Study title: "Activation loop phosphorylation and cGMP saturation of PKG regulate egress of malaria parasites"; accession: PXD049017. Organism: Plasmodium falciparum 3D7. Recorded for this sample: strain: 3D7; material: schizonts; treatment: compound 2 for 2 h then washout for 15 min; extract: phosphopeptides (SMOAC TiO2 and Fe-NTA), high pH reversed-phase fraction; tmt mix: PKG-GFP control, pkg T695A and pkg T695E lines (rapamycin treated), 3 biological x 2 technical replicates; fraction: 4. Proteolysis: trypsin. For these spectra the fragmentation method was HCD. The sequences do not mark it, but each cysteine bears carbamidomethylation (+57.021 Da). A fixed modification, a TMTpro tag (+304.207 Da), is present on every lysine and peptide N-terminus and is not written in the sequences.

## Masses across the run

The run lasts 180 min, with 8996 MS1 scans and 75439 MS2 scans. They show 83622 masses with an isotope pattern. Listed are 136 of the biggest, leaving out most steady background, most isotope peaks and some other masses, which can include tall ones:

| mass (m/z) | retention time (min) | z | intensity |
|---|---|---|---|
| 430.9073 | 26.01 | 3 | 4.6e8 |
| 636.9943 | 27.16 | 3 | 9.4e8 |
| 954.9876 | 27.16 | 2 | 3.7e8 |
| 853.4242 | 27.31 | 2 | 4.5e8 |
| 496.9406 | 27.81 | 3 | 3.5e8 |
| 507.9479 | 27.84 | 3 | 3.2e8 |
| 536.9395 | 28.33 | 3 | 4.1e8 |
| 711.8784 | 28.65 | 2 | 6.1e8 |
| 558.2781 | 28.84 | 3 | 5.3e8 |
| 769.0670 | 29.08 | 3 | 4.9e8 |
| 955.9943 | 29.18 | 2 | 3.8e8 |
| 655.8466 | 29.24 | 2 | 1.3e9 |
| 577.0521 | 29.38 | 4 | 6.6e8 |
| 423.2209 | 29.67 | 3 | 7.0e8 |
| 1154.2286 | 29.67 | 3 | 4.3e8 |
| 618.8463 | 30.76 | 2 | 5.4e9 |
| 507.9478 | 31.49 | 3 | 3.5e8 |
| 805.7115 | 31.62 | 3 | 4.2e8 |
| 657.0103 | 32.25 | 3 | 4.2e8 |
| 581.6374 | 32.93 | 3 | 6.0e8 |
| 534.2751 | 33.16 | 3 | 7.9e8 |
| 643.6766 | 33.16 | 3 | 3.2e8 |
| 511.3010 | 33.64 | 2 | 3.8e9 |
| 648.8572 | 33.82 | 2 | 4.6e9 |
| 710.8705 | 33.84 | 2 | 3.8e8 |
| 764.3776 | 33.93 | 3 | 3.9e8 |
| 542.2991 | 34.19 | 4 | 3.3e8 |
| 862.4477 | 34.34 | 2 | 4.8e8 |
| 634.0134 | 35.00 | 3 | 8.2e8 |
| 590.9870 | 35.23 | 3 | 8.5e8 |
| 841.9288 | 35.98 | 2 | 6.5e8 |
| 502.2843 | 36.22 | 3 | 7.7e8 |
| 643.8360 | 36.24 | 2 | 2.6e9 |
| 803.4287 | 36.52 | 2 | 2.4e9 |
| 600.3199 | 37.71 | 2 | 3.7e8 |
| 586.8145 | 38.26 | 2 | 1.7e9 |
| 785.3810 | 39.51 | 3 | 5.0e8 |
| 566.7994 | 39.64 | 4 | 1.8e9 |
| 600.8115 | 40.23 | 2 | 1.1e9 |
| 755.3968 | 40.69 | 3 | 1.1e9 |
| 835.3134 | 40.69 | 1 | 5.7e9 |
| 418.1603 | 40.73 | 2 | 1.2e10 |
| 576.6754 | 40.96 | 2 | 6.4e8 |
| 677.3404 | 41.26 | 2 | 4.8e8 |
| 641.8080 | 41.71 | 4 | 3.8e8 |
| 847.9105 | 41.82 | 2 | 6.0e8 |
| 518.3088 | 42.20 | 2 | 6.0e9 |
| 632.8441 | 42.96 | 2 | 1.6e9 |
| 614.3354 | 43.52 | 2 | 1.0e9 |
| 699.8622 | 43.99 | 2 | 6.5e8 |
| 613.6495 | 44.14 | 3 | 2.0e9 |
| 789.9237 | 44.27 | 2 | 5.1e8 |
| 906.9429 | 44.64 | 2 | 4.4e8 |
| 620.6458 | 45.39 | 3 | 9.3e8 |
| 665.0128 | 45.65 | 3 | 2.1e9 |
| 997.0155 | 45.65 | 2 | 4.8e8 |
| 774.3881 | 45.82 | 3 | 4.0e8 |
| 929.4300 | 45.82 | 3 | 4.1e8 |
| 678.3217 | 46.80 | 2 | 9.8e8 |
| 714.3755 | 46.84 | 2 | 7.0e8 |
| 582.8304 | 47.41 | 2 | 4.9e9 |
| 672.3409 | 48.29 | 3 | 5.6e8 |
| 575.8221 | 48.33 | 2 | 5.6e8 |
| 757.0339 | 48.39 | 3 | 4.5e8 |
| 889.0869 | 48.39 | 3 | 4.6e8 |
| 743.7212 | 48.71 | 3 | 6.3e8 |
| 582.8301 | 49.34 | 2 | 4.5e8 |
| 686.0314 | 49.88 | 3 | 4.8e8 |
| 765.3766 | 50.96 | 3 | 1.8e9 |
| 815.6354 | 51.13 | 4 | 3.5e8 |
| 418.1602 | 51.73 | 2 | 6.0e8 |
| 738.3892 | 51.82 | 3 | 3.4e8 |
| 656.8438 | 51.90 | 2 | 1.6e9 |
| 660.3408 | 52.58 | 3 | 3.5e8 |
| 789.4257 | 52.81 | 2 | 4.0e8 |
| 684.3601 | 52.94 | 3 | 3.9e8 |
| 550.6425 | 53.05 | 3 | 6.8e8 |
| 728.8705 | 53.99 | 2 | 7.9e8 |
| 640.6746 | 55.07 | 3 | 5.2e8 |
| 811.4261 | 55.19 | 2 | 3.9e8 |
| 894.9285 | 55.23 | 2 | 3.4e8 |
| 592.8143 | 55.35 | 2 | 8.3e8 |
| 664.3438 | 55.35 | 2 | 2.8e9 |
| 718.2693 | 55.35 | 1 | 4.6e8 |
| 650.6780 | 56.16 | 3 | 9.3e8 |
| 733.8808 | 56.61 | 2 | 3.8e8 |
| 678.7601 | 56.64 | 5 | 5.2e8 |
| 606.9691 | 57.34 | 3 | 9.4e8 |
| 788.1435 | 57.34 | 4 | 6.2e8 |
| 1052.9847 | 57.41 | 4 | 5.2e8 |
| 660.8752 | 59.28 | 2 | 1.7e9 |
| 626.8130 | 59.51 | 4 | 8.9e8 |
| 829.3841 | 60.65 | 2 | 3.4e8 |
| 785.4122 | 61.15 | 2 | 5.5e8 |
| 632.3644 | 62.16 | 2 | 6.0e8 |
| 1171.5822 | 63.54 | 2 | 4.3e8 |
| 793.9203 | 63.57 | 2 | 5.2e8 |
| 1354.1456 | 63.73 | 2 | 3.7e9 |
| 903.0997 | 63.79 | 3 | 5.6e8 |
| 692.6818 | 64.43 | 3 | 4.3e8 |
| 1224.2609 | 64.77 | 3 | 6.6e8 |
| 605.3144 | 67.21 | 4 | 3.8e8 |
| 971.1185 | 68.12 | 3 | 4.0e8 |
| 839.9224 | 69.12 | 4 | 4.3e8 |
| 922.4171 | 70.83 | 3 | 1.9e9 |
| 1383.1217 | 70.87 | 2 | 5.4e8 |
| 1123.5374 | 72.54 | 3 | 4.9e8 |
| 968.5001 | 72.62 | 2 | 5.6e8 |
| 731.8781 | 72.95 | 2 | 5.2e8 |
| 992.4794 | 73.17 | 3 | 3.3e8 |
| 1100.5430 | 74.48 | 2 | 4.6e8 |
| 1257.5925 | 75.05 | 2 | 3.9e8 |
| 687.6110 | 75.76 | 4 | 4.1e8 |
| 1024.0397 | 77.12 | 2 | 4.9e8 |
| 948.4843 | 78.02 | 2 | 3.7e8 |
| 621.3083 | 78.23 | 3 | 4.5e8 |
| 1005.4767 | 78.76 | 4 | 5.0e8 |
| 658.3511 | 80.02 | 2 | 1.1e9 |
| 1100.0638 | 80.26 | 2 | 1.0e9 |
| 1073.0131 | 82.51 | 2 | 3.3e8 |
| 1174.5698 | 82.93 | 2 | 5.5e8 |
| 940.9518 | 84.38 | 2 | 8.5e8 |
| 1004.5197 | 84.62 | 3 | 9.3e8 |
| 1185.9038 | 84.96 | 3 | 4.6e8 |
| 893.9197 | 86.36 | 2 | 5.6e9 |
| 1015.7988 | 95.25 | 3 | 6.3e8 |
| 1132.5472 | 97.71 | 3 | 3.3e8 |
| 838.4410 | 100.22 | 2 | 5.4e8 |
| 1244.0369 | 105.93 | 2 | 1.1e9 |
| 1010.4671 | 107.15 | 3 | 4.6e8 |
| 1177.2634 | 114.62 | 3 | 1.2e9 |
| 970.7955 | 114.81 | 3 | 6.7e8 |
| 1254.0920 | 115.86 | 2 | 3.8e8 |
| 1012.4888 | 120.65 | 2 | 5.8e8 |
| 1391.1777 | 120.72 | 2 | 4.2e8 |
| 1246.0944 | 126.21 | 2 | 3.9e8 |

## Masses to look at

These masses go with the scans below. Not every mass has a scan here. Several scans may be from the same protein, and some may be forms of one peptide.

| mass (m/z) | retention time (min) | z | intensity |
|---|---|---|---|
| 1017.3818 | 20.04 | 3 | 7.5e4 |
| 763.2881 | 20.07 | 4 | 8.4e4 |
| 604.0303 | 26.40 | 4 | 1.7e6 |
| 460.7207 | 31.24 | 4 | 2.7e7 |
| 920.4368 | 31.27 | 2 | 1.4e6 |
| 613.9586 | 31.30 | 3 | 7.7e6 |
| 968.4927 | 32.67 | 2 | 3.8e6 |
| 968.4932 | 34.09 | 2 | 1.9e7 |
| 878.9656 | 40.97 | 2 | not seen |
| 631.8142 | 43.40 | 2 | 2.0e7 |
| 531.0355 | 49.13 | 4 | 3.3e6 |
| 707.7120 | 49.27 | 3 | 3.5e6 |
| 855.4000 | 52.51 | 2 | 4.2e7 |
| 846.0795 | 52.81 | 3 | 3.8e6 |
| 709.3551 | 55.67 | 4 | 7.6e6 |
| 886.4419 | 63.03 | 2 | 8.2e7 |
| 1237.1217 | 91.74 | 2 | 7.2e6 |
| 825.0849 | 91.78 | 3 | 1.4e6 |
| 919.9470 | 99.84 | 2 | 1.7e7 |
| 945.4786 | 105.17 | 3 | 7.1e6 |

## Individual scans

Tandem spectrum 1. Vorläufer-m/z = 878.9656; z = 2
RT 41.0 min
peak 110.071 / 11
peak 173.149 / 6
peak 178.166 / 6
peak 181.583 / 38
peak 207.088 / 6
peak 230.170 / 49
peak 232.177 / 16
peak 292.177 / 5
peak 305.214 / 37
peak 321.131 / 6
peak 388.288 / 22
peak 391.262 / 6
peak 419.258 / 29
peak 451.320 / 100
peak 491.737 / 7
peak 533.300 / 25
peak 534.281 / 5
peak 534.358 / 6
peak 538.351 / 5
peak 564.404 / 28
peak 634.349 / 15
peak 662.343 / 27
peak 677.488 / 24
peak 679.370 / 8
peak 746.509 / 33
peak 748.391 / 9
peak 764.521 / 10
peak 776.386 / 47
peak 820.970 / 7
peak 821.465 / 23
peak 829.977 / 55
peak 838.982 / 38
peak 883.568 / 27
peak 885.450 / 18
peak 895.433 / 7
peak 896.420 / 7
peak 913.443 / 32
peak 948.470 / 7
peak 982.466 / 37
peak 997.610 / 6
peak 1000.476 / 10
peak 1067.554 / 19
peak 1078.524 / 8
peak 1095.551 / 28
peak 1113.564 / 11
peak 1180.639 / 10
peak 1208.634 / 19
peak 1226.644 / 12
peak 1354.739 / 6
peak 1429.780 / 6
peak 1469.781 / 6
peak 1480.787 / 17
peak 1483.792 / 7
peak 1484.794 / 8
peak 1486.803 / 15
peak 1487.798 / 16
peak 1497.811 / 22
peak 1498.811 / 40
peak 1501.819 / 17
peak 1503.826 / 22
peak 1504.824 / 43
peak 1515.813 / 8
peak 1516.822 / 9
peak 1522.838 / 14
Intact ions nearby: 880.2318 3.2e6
Marked peaks: 110.071 Imm-H, 305.214 intact tag, 391.262 a1, 419.258 b1, 451.320 y1, 491.737 b6-98^2+, 533.300 b2, 564.404 y2, 634.349 a3, 662.343 b3, 677.488 y3, 746.509 y4-98, 748.391 a4, 776.386 b4, 829.977 precursor-98^2+, 883.568 y5-98, 885.450 a5, 895.433 b5-18, 896.420 b5-17, 913.443 b5, 982.466 b6-98, 997.610 y6-98, 1095.551 b7-98, 1208.634 b8-98
Proposed peptide: NNENHS[Phospho]LIK [confident]

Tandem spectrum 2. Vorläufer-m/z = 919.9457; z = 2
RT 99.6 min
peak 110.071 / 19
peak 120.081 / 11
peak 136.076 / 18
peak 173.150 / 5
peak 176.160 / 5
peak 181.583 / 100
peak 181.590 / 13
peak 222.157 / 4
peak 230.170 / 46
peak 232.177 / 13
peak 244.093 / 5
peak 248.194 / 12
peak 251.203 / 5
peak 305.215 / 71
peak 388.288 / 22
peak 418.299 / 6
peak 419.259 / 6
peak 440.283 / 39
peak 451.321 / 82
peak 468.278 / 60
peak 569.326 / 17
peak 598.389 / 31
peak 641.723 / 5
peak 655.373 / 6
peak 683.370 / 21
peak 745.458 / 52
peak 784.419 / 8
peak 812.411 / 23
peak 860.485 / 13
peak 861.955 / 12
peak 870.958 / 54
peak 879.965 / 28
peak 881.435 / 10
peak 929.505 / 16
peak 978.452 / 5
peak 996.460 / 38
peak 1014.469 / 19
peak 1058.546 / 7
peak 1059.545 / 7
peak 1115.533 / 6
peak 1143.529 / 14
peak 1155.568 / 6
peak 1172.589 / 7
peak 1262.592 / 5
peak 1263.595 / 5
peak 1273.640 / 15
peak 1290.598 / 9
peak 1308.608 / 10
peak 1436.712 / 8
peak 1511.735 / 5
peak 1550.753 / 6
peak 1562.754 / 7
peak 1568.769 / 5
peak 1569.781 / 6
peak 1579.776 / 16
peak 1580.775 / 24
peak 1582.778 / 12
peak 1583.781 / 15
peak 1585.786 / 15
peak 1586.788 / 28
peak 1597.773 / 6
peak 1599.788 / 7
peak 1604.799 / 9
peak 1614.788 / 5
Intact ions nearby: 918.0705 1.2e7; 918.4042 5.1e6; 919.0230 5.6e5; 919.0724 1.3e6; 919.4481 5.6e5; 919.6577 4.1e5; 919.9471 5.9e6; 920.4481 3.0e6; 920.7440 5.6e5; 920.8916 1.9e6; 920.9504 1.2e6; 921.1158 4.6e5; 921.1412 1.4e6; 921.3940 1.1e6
Marked peaks: 120.081 Imm-F, 136.076 Imm-Y, 244.093 int NE, 305.215 intact tag, 440.283 a1, 451.321 y1, 468.278 b1, 569.326 b2, 598.389 y2, 655.373 a3, 683.370 b3, 745.458 y3, 784.419 a4, 812.411 b4, 860.485 y4, 870.958 precursor-98^2+, 881.435 b5-98, 929.505 y5-98, 996.460 b6-98, 1058.546 y6-98, 1059.545 y6-98 isotope, 1143.529 b7-98, 1172.589 y7-98, 1273.640 y8-98, 1290.598 b8-98
Proposed peptide: YTNES[Phospho]DFFK [confident]

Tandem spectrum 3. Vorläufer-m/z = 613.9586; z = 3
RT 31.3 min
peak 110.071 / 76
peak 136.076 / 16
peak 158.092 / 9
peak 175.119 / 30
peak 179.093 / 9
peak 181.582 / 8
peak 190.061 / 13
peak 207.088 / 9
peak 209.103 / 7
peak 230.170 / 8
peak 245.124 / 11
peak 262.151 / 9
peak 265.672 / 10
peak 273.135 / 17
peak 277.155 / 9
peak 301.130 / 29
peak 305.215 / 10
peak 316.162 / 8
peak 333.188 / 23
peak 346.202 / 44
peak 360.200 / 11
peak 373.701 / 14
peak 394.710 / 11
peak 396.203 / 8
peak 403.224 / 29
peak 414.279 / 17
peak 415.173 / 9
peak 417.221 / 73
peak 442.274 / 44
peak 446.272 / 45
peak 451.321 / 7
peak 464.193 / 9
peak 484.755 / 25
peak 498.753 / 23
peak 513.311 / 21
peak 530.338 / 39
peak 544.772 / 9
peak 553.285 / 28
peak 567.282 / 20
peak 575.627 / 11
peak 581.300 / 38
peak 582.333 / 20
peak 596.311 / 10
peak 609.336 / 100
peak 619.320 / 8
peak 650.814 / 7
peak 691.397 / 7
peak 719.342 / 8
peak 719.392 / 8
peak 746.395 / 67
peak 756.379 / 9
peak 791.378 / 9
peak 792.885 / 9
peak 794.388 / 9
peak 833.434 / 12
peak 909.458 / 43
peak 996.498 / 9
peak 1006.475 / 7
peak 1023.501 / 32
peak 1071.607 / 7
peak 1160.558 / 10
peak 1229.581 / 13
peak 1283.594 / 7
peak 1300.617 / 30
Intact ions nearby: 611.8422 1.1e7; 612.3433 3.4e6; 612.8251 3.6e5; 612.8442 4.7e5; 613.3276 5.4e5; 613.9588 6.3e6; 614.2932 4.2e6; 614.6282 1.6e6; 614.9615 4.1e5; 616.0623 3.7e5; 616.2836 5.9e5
Marked peaks: 110.071 Imm-H, 136.076 Imm-Y, 158.092 y1-17, 175.119 y1, 245.124 y2-17, 262.151 y2, 273.135 int YH-28, 277.155 int YL, 301.130 int YH, 305.215 intact tag, 316.162 y3-17, 333.188 y3, 360.200 b4-98^2+, 373.701 y6^2+, 414.279 a1, 415.173 int HNY, 417.221 b5-98^2+, 442.274 b1, 446.272 y4, 464.193 int YHY, 498.753 b6-98^2+, 513.311 b2, 567.282 b7-98^2+, 581.300 precursor-98^3+, 582.333 b3-98, 609.336 y5, 650.814 y11-98^2+, 719.392 b4-98, 746.395 y6, 833.434 b5-98, 909.458 y7, 996.498 b6-98, 1006.475 y8-17, 1023.501 y8, 1160.558 y9, 1229.581 y10-98, 1300.617 y11-98
Proposed peptide: HAS[Phospho]HNYHYLASR [confident]

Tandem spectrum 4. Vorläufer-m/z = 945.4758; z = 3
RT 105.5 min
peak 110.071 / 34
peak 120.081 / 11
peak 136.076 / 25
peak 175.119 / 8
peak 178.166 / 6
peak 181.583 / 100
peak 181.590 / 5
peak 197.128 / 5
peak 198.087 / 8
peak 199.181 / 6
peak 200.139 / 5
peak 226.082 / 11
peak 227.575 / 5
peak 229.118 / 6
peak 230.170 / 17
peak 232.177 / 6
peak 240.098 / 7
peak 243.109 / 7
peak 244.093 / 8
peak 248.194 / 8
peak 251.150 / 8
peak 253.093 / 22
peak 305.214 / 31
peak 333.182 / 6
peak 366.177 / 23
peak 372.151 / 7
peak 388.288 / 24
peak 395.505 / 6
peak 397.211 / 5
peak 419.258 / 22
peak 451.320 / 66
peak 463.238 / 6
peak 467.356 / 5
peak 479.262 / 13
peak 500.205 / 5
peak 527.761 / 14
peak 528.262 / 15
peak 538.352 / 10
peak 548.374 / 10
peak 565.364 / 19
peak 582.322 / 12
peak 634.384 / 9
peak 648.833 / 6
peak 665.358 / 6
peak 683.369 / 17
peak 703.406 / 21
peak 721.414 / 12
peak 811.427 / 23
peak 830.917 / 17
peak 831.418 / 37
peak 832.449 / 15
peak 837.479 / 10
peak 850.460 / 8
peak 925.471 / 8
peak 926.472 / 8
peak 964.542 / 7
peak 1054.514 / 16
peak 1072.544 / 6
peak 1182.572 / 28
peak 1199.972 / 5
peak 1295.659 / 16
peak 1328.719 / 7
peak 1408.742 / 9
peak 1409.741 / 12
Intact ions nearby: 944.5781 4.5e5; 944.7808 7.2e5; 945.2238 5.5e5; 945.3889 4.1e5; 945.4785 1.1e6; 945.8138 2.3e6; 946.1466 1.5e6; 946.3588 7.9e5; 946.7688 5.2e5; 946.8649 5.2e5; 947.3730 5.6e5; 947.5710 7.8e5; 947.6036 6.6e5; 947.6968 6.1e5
Marked peaks: 110.071 Imm-H, 136.076 Imm-Y, 305.214 intact tag, 366.177 int IHD, 372.151 int QNE, 419.258 b1, 451.320 y1, 479.262 int IIHD, 565.364 y2, 582.322 b2, 634.384 y3-98, 665.358 b3-18, 683.369 b3, 721.414 y4-98, 811.427 b4, 830.917 b11^2+, 850.460 y5-98, 925.471 b5, 926.472 b5 isotope, 1054.514 b6, 1182.572 b7, 1295.659 b8, 1328.719 y9-98, 1408.742 b9, 1409.741 b9 isotope
Proposed peptide: NYTQNEQIIHDIIESS[Phospho]NK [likely]; else NYTQNEQIIHDIIES[Phospho]SNK [unlikely]

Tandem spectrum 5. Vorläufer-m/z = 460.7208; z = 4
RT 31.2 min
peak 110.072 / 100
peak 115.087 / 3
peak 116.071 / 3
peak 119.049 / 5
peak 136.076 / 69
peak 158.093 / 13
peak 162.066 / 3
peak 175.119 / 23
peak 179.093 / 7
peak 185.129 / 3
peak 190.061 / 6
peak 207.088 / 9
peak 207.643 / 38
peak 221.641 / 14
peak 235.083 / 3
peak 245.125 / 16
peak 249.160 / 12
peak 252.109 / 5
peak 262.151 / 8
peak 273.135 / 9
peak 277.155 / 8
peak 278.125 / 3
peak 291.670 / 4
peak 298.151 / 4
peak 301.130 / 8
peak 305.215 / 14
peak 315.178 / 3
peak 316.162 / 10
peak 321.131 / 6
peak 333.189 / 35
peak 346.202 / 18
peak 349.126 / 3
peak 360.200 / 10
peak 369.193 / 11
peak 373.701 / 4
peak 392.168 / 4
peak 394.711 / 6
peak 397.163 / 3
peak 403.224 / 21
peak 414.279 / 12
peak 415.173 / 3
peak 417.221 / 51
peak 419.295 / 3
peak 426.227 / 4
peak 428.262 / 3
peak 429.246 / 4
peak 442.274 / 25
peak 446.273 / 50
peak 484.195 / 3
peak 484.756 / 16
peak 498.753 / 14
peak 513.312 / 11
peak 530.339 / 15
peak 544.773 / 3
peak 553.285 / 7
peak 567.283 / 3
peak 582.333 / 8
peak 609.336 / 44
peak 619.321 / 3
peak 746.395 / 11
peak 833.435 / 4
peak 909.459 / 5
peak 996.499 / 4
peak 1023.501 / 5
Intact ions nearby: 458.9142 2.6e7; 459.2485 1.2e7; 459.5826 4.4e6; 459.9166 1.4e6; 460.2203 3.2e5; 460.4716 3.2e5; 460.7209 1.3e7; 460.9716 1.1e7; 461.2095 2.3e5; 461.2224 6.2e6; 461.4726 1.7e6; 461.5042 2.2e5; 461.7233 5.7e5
Same neutral mass as scan 3, at another charge and at about the same time. Recurring here: that scan's y2, y3, y4, y5, y6, y6^2+, y7 and y8.
Marked peaks: 110.072 Imm-H, 136.076 Imm-Y, 158.093 y1-17, 175.119 y1, 185.129 int LA, 221.641 b1^2+, 245.125 y2-17, 249.160 int YL-28, 252.109 int HN, 262.151 y2, 273.135 int YH-28, 277.155 int YL, 291.670 b3-98^2+, 301.130 int YH, 305.215 intact tag, 315.178 y3-18, 316.162 y3-17, 333.189 y3, 360.200 b4-98^2+, 373.701 y6^2+, 414.279 a1, 415.173 int HNY, 417.221 b5-98^2+, 428.262 y4-18, 429.246 y4-17, 442.274 b1, 446.273 y4, 498.753 b6-98^2+, 513.312 b2, 567.283 b7-98^2+, 582.333 b3-98, 609.336 y5, 746.395 y6, 833.435 b5-98, 909.459 y7, 996.499 b6-98, 1023.501 y8
Proposed peptide: HAS[Phospho]HNYHYLASR [confident]

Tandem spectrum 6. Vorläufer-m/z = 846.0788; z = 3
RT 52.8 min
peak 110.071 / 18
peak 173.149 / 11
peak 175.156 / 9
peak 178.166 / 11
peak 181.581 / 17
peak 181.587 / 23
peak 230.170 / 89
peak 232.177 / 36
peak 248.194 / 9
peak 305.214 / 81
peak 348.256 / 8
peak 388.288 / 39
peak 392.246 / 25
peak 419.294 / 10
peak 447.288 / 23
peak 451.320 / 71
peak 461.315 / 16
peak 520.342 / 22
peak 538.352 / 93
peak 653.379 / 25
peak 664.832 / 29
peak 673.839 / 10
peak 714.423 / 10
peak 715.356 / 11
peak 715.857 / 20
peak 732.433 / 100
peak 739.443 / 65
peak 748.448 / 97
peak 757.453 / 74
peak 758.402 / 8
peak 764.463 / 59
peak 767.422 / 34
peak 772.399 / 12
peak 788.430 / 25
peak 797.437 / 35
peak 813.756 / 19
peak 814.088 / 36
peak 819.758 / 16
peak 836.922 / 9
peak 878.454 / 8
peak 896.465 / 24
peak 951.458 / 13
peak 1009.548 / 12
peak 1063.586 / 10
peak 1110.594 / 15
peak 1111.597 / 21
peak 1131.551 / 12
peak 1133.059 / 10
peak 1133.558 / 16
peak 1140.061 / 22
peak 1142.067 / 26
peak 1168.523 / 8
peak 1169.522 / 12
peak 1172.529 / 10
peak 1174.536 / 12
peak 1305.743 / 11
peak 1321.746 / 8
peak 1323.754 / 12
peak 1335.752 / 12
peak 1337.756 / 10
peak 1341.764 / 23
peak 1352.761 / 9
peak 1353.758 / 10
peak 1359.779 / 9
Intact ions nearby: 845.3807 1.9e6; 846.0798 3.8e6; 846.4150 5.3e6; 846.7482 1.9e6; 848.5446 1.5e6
Marked peaks: 305.214 intact tag, 392.246 b1, 447.288 b3-98^2+, 451.320 y1, 520.342 y2-18, 538.352 y2, 653.379 y3, 664.832 b6-98^2+, 715.356 b7-98^2+, 767.422 y4, 878.454 y5-18, 896.465 y5, 1009.548 y6, 1110.594 y7, 1111.597 y7 isotope, 1133.558 b4-18
Proposed peptide: SKS[Phospho]CCDTLENDSK [confident]

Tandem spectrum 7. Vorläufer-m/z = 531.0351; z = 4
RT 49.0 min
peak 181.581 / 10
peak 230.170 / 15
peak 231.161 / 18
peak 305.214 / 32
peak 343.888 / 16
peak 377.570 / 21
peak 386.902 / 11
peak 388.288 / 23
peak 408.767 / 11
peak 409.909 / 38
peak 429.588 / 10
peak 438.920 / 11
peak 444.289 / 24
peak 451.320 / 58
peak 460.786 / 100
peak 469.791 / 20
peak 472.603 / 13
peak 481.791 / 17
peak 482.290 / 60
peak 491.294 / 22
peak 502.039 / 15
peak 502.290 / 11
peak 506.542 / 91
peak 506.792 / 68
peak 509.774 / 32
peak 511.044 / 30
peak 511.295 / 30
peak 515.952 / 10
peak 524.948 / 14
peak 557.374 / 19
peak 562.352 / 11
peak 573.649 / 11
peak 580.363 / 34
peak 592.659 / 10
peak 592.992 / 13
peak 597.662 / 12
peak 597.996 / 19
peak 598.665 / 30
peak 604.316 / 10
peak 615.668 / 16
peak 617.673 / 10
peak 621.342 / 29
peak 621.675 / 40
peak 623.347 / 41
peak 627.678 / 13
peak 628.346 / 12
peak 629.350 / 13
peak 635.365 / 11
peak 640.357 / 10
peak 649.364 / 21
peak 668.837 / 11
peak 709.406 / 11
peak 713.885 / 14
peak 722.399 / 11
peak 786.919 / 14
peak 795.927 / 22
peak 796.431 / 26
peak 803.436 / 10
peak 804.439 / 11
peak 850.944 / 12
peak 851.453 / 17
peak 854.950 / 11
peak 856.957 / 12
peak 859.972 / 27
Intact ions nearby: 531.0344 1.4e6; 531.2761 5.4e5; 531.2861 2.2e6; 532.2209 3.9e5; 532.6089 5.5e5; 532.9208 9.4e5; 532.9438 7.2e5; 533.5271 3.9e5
Marked peaks: 231.161 b1^2+, 305.214 intact tag, 343.888 b6^3+, 386.902 b7^3+, 408.767 b4^2+, 451.320 y1, 506.542 precursor-98^4+, 506.792 precursor-98^4+ isotope, 557.374 b2-17, 562.352 y2-18, 580.363 y2, 604.316 y8-98^2+, 668.837 y9-98^2+, 709.406 y3, 722.399 b10-98^2+, 786.919 b11-98^2+, 796.431 y4
Proposed peptide: RIIEGRES[Phospho]SEEK [likely]; else RIIEGRESS[Phospho]EEK [unlikely]

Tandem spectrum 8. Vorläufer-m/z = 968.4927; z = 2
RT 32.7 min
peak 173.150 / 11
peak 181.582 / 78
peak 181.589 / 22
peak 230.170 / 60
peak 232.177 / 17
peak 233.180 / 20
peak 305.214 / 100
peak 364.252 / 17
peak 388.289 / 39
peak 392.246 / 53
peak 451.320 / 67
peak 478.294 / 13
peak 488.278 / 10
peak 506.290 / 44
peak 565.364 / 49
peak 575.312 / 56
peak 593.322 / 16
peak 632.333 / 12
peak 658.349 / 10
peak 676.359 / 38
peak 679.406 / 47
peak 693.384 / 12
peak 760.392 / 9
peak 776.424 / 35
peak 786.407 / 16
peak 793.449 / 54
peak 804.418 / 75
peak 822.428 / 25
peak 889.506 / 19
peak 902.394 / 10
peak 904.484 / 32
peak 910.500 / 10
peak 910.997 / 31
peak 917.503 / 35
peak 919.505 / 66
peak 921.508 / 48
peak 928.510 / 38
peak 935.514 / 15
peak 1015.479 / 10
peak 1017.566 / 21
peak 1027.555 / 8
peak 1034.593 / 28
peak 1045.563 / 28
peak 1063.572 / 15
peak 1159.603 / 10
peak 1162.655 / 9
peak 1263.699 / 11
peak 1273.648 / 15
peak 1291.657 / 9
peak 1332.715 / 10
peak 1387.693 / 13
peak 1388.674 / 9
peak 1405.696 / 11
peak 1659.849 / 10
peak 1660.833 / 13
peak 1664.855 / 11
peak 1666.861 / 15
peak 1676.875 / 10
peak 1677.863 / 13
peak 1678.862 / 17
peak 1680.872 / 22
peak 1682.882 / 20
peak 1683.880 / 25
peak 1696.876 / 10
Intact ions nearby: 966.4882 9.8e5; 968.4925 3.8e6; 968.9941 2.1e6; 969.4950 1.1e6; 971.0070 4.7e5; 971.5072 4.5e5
Marked peaks: 305.214 intact tag, 364.252 a1, 392.246 b1, 451.320 y1, 478.294 a2, 488.278 b2-18, 506.290 b2, 565.364 y2, 575.312 b3-18, 593.322 b3, 676.359 b4-98, 679.406 y3, 776.424 y4-17, 793.449 y4, 804.418 b5-98, 902.394 b5, 904.484 y5-17, 917.503 b6-98, 919.505 precursor-98^2+, 921.508 y5, 1015.479 b6, 1017.566 y6-17, 1034.593 y6, 1045.563 b7-98, 1159.603 b8-98, 1162.655 y7, 1273.648 b9-98, 1332.715 y9-98, 1387.693 b10-98
Proposed peptide: SNST[Phospho]QIQNNNK [likely]; else SNS[Phospho]TQIQNNNK [unlikely]

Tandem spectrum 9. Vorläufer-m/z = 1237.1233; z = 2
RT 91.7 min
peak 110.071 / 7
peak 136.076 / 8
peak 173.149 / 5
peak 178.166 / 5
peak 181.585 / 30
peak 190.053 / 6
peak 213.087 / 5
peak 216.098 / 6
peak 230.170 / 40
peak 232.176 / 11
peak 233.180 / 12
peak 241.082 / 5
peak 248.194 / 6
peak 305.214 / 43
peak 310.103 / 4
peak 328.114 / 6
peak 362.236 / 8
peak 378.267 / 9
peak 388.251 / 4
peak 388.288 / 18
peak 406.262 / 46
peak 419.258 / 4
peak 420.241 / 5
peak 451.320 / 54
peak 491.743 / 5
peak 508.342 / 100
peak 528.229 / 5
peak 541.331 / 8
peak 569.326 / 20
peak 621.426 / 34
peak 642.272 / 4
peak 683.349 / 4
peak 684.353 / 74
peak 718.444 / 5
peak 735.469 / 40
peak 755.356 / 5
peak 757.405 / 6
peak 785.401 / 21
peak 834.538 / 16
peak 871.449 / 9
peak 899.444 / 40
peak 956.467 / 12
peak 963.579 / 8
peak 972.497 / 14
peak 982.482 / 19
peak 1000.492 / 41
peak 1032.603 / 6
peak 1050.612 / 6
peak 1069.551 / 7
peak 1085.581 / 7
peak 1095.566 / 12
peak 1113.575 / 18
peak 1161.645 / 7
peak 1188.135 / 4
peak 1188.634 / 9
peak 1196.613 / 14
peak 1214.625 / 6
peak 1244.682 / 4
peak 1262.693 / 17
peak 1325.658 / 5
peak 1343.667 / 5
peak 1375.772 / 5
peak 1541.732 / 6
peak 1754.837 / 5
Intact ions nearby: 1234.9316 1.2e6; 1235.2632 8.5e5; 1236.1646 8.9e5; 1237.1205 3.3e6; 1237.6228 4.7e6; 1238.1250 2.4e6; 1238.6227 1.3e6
Marked peaks: 136.076 Imm-Y, 216.098 int TN, 305.214 intact tag, 378.267 a1, 406.262 b1, 451.320 y1, 508.342 y2, 541.331 a2, 569.326 b2, 621.426 y3, 684.353 b3, 718.444 y4-17, 735.469 y4, 757.405 a4, 785.401 b4, 834.538 y5, 871.449 a5, 899.444 b5, 963.579 y6, 972.497 a6, 982.482 b6-18, 1000.492 b6, 1032.603 y7-98, 1085.581 a7, 1095.566 b7-18, 1113.575 b7, 1161.645 y8-98, 1188.135 precursor-98^2+, 1188.634 precursor-98^2+ isotope, 1196.613 b8-18, 1214.625 b8, 1262.693 y9-98, 1325.658 b9-18, 1343.667 b9, 1375.772 y10-98, 1541.732 b11-98, 1754.837 b13-98
Proposed peptide: TYDTNTITES[Phospho]EVNIGK [confident]

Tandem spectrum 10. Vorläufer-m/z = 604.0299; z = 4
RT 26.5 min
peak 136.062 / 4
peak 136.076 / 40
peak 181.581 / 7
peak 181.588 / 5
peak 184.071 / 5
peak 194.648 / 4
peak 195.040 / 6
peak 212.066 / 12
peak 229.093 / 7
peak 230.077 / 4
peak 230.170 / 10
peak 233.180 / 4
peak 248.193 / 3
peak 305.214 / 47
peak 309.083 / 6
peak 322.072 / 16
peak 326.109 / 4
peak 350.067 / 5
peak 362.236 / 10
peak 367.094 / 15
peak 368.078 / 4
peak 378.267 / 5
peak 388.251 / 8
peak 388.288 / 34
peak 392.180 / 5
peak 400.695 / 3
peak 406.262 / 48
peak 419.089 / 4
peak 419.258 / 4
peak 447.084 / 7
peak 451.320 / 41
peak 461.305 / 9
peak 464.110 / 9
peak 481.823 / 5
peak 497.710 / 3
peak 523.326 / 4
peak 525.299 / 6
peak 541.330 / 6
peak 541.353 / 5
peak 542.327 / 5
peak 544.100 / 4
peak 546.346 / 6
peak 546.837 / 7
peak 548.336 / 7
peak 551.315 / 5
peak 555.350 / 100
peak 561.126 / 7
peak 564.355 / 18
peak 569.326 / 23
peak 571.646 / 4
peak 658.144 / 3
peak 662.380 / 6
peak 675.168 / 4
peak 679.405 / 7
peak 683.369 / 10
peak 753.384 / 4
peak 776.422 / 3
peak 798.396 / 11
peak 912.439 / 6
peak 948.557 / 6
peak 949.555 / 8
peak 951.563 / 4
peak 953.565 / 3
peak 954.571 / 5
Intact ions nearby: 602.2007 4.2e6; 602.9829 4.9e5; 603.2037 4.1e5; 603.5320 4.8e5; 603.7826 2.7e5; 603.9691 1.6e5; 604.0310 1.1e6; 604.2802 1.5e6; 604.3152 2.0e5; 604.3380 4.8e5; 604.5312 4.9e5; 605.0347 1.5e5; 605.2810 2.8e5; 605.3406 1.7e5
Marked peaks: none made
Proposed peptide: none found

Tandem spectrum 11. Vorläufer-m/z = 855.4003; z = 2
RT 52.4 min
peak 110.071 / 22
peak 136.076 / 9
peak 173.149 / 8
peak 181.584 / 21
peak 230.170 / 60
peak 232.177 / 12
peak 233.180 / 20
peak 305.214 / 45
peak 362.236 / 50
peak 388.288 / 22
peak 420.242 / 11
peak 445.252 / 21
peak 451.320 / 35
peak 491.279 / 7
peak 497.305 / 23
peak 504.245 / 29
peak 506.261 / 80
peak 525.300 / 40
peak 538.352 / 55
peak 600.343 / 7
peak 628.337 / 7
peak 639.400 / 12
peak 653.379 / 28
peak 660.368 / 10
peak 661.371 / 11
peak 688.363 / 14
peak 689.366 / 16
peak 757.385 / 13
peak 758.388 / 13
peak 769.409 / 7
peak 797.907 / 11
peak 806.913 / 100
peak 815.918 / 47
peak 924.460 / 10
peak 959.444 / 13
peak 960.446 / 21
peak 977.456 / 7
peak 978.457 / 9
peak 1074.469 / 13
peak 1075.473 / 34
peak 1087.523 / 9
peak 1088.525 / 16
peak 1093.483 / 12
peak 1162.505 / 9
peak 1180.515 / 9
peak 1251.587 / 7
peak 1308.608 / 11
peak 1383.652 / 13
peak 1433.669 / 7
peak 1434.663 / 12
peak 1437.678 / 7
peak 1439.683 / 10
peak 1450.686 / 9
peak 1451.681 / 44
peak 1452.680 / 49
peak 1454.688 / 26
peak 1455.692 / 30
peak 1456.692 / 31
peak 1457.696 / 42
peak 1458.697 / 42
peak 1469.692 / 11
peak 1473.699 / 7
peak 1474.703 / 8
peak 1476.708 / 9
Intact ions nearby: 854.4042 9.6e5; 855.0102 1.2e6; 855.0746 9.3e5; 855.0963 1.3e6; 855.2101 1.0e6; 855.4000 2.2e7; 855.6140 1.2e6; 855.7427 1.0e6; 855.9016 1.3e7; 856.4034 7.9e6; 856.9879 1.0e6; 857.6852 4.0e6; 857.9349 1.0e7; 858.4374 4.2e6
Marked peaks: 136.076 Imm-Y, 305.214 intact tag, 362.236 b1, 451.320 y1, 497.305 a2, 525.300 b2, 538.352 y2, 653.379 y3, 660.368 a3, 688.363 b3, 757.385 b4-98, 924.460 y6-98, 959.444 b6-98, 1074.469 b7-98, 1087.523 y7-98
Proposed peptide: GYYS[Phospho]SDDSK [likely]; else GYYSS[Phospho]DDSK [unlikely]

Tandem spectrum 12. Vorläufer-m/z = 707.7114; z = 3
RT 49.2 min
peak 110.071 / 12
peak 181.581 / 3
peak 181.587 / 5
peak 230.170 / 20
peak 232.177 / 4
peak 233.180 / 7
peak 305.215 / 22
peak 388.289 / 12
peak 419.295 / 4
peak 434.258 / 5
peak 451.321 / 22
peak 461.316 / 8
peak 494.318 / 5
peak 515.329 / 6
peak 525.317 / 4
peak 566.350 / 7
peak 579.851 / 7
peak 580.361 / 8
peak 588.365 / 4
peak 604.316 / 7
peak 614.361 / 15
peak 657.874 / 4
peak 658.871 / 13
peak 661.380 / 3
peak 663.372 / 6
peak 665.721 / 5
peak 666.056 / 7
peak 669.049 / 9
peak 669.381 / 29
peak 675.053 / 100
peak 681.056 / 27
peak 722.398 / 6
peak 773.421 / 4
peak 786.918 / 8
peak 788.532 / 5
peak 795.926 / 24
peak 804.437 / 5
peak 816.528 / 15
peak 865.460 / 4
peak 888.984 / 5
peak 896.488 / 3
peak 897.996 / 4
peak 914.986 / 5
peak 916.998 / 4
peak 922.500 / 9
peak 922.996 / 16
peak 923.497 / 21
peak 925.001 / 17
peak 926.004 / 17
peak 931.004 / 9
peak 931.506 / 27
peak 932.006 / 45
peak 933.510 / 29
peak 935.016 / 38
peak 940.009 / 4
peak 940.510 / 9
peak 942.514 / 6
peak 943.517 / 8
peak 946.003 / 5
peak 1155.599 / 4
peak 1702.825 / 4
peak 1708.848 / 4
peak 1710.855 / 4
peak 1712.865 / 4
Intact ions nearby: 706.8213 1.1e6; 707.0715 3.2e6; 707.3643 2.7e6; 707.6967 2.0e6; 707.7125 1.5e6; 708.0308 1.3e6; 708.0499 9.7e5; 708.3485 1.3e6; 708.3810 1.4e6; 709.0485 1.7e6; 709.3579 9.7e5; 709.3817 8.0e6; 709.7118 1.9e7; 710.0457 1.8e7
Marked peaks: 305.215 intact tag, 451.321 y1, 461.316 b1, 515.329 b6^2+, 579.851 b7^2+, 580.361 y2, 604.316 y8-98^2+, 614.361 b8-98^2+, 657.874 b9-98^2+, 675.053 precursor-98^3+, 722.398 b10-98^2+, 786.918 b11-98^2+, 788.532 a4, 816.528 b4, 865.460 y5-98
Proposed peptide: RIIEGRES[Phospho]SEEK [probable]

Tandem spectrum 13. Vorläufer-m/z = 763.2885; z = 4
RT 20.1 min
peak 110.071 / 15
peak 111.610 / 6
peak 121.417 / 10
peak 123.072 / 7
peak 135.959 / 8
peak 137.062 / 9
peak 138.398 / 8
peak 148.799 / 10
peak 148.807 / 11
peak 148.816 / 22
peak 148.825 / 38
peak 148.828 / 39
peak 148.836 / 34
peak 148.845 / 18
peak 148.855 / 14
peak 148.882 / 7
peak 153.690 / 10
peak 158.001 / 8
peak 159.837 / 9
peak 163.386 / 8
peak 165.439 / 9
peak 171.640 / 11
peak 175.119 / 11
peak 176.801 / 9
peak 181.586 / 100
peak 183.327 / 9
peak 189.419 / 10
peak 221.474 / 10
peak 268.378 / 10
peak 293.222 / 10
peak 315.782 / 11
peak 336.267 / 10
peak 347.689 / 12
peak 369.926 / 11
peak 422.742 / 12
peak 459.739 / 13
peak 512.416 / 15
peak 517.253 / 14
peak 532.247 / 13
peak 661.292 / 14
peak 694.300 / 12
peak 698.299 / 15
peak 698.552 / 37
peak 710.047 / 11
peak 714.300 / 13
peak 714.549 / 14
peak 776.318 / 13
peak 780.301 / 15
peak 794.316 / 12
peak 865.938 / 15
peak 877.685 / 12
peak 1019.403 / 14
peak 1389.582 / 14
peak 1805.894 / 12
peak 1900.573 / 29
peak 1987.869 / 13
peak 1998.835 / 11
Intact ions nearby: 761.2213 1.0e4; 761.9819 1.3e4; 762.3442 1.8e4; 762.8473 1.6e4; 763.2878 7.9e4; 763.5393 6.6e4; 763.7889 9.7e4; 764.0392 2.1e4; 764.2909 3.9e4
Marked peaks: 110.071 Imm-H, 175.119 y1, 459.739 b5^2+, 517.253 b6^2+, 532.247 y4, 661.292 y5, 776.318 y6, 1019.403 y8
Proposed peptide: RNNNDDQHS[Phospho]M[Oxidation]DS[Phospho]HNEDENNER [probable]

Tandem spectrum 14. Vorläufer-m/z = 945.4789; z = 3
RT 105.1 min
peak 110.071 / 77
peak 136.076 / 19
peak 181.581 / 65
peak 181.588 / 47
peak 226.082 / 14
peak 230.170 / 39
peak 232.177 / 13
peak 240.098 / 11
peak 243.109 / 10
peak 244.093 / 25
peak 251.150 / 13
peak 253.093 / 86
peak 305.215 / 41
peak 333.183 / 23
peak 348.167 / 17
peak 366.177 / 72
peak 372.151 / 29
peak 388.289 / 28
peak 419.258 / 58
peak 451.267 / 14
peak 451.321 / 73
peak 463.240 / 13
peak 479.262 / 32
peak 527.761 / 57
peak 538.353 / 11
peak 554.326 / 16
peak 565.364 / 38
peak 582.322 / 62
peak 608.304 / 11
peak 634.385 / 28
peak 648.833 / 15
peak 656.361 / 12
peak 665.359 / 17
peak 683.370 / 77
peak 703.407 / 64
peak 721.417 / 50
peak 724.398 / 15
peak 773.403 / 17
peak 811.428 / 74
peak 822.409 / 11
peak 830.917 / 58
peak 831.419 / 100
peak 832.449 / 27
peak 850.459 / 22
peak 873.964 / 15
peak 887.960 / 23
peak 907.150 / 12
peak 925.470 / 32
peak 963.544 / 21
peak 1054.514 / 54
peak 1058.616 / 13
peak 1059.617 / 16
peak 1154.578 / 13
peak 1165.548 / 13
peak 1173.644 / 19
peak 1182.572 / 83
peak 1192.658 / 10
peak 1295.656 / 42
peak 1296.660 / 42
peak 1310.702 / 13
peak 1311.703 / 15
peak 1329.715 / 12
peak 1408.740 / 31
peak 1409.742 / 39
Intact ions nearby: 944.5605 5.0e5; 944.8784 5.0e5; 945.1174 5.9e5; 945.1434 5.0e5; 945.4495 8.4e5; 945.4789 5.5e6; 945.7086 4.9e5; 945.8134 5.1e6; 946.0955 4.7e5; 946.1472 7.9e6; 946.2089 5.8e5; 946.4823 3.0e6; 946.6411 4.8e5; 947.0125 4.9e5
Marked peaks: 110.071 Imm-H, 136.076 Imm-Y, 226.082 int NE-18, 243.109 int QN, 244.093 int NE, 251.150 int IH, 253.093 int HD, 305.215 intact tag, 366.177 int IHD, 372.151 int QNE, 419.258 b1, 451.321 y1, 479.262 int IIHD, 554.326 a2, 565.364 y2, 582.322 b2, 634.385 y3-98, 665.359 b3-18, 683.370 b3, 721.417 y4-98, 773.403 b10^2+, 811.428 b4, 822.409 b11-17^2+, 830.917 b11^2+, 831.419 b11^2+ isotope, 850.459 y5-98, 925.470 b5, 963.544 y6-98, 1054.514 b6, 1154.578 a7, 1165.548 b7-17, 1182.572 b7, 1295.656 b8, 1296.660 b8 isotope, 1408.740 b9, 1409.742 b9 isotope
Proposed peptide: NYTQNEQIIHDIIESS[Phospho]NK [probable]; else NYTQNEQIIHDIIES[Phospho]SNK [unlikely]

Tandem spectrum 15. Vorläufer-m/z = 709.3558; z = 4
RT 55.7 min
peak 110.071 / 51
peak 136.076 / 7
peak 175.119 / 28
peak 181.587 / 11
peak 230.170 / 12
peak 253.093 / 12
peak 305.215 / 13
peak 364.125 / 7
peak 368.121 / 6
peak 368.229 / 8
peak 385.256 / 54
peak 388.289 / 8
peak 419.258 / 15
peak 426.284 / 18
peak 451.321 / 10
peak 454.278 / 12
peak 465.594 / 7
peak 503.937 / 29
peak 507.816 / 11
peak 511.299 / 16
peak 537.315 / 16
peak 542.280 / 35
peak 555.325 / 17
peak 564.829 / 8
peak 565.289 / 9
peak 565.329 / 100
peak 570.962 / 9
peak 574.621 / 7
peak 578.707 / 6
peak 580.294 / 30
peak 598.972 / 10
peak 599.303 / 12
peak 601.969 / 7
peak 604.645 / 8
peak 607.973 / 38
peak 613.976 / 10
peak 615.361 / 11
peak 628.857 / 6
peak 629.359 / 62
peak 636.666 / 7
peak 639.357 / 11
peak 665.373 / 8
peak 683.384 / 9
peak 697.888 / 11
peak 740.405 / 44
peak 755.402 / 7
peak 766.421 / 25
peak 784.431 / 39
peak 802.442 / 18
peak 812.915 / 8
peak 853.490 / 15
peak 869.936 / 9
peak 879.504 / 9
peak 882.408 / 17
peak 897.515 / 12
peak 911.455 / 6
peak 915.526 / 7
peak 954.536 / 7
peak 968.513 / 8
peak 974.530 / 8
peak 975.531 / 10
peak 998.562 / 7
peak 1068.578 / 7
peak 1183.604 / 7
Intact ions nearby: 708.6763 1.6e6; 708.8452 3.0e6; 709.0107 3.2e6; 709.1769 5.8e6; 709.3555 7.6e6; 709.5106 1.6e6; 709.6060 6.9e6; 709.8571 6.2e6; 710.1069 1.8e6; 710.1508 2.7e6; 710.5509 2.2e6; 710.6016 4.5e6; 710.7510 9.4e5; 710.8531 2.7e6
Marked peaks: 110.071 Imm-H, 136.076 Imm-Y, 175.119 y1, 253.093 int HD, 305.215 intact tag, 368.121 int HDD, 368.229 y3-17, 385.256 y3, 419.258 b1, 426.284 b2^2+, 454.278 y4-98, 465.594 b6^3+, 503.937 b7^3+, 507.816 b3^2+, 542.280 b8^3+, 555.325 y5-98, 565.329 b4^2+, 580.294 b9^3+, 613.976 b10^3+, 629.359 b5^2+, 683.384 y6-98, 697.888 b6^2+, 755.402 b7^2+, 784.431 y7-98, 812.915 b8^2+, 869.936 b9^2+, 882.408 y7, 897.515 y8-98, 911.455 b10-18^2+, 998.562 y9-98
Proposed peptide: NKYDQHDDNTITQTS[Phospho]PIR [confident]

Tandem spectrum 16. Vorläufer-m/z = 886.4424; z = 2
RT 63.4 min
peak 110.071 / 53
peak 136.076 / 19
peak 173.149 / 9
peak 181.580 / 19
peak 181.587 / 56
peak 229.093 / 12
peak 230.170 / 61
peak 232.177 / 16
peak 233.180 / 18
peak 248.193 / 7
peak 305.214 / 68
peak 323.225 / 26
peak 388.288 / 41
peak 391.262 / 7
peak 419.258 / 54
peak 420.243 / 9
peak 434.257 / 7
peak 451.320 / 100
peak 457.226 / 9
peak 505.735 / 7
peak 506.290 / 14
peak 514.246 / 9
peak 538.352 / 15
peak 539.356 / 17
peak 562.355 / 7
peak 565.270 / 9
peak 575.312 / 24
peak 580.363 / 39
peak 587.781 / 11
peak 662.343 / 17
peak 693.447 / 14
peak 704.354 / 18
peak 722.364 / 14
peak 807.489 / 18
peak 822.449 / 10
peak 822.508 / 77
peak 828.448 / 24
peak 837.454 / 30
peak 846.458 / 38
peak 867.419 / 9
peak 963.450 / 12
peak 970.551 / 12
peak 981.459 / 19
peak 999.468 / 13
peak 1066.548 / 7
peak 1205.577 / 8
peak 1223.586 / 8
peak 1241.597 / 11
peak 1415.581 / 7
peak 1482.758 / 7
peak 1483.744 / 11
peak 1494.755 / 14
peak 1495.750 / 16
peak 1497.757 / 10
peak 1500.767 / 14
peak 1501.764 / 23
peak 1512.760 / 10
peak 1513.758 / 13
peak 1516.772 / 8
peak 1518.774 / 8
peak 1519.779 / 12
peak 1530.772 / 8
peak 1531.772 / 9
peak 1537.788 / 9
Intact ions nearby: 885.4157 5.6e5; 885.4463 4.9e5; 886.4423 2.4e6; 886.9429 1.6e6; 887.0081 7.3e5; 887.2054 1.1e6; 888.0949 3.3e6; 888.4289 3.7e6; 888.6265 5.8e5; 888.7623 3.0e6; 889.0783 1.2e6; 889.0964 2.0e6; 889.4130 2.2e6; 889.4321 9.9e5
Marked peaks: 136.076 Imm-Y, 305.214 intact tag, 391.262 a1, 419.258 b1, 451.320 y1, 506.290 b2, 562.355 y2-18, 575.312 b3-98, 580.363 y2, 693.447 y3, 704.354 b4-98, 807.489 y4, 837.454 precursor-98^2+, 867.419 b5-98, 970.551 y5, 981.459 b6-98, 1223.586 b8-98
Proposed peptide: NSS[Phospho]EYNIEK [confident]

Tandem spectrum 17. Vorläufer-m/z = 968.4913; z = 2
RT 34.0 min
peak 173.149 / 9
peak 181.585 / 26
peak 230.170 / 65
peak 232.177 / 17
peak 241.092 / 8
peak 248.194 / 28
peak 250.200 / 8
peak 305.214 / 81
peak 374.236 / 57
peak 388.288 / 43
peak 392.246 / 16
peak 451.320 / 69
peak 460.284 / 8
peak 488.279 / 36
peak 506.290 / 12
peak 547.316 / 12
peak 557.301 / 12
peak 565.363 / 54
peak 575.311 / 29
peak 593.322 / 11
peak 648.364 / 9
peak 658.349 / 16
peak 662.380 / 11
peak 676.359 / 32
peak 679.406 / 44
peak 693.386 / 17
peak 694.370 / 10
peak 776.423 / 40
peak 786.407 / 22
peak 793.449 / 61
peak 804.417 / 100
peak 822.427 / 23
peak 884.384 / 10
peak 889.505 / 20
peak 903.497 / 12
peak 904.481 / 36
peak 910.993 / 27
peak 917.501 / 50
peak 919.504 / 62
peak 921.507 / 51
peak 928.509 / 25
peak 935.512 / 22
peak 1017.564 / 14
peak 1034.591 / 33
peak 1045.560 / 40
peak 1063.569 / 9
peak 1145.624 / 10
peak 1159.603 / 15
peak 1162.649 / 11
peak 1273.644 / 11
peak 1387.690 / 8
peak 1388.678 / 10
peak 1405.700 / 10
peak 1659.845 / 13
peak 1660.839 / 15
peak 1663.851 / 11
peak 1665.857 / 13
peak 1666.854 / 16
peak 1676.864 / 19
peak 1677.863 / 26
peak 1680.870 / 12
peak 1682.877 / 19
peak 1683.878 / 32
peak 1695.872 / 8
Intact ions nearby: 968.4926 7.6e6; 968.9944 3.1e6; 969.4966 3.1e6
Marked peaks: 305.214 intact tag, 392.246 b1, 451.320 y1, 488.279 b2-18, 506.290 b2, 565.363 y2, 575.311 b3-18, 593.322 b3, 662.380 y3-17, 676.359 b4-98, 679.406 y3, 776.423 y4-17, 793.449 y4, 804.417 b5-98, 884.384 b5-18, 904.481 y5-17, 917.501 b6-98, 919.504 precursor-98^2+, 921.507 y5, 1017.564 y6-17, 1034.591 y6, 1045.560 b7-98, 1145.624 y7-17, 1159.603 b8-98, 1162.649 y7, 1273.644 b9-98, 1387.690 b10-98
Proposed peptide: SNST[Phospho]QIQNNNK [possible]; else SNS[Phospho]TQIQNNNK [possible]

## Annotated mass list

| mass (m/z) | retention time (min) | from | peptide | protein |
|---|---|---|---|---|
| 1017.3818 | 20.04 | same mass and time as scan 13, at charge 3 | RNNNDDQHS[Phospho]M[Oxidation]DS[Phospho]HNEDENNER | DnaJ protein, putative (C6S3C2) |
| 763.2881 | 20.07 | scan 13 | RNNNDDQHS[Phospho]M[Oxidation]DS[Phospho]HNEDENNER | DnaJ protein, putative (C6S3C2) |
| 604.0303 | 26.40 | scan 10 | unknown | - |
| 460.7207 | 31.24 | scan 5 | HAS[Phospho]HNYHYLASR | Uncharacterized protein (Q8IBF4) |
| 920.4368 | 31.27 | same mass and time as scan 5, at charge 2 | HAS[Phospho]HNYHYLASR | Uncharacterized protein (Q8IBF4) |
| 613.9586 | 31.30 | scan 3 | HAS[Phospho]HNYHYLASR | Uncharacterized protein (Q8IBF4) |
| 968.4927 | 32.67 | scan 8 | SNST[Phospho]QIQNNNK (site uncertain) | Uncharacterized protein (Q8IBF4) |
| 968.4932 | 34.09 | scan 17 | SNST[Phospho]QIQNNNK (site uncertain) | Uncharacterized protein (Q8IBF4) |
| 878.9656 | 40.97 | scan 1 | NNENHS[Phospho]LIK | Uncharacterized protein (Q8IBF4) |
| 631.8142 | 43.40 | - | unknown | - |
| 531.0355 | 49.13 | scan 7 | RIIEGRES[Phospho]SEEK (site uncertain) | DnaJ protein, putative (C6S3C2) |
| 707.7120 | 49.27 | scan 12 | RIIEGRES[Phospho]SEEK | DnaJ protein, putative (C6S3C2) |
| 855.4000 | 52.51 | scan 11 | GYYS[Phospho]SDDSK (site uncertain) | Uncharacterized protein (Q8IBF4) |
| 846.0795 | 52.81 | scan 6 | SKS[Phospho]CCDTLENDSK | Uncharacterized protein (Q8IBF4) |
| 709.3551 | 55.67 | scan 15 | NKYDQHDDNTITQTS[Phospho]PIR | Uncharacterized protein (Q8IBF4) |
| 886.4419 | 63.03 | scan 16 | NSS[Phospho]EYNIEK | Uncharacterized protein (Q8IBF4) |
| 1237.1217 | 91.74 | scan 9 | TYDTNTITES[Phospho]EVNIGK | Uncharacterized protein (Q8IBF4) |
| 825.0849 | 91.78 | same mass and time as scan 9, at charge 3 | TYDTNTITES[Phospho]EVNIGK | Uncharacterized protein (Q8IBF4) |
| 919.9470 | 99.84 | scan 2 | YTNES[Phospho]DFFK | Uncharacterized protein (Q8IBF4) |
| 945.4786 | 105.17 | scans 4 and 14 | NYTQNEQIIHDIIESS[Phospho]NK (site uncertain) | Uncharacterized protein (Q8IBF4) |

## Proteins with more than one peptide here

- Scans 1, 2, 3, 4, 5, 6, 8, 9, 11, 14, 15, 16 and 17: 10 peptides of Uncharacterized protein (PF3D7_0730500, Q8IBF4). These scans cover residues 934-942, 1064-1072, 1135-1147, 1160-1171, 1324-1334, 1775-1783, 2261-2269, 2274-2291, 2415-2430 and 2548-2565 of its 2773 residues.
- Scans 7, 12 and 13: 2 peptides of DnaJ protein, putative (PF3D7_1005600, C6S3C2). These scans cover residues 81-92 and 446-466 of its 796 residues.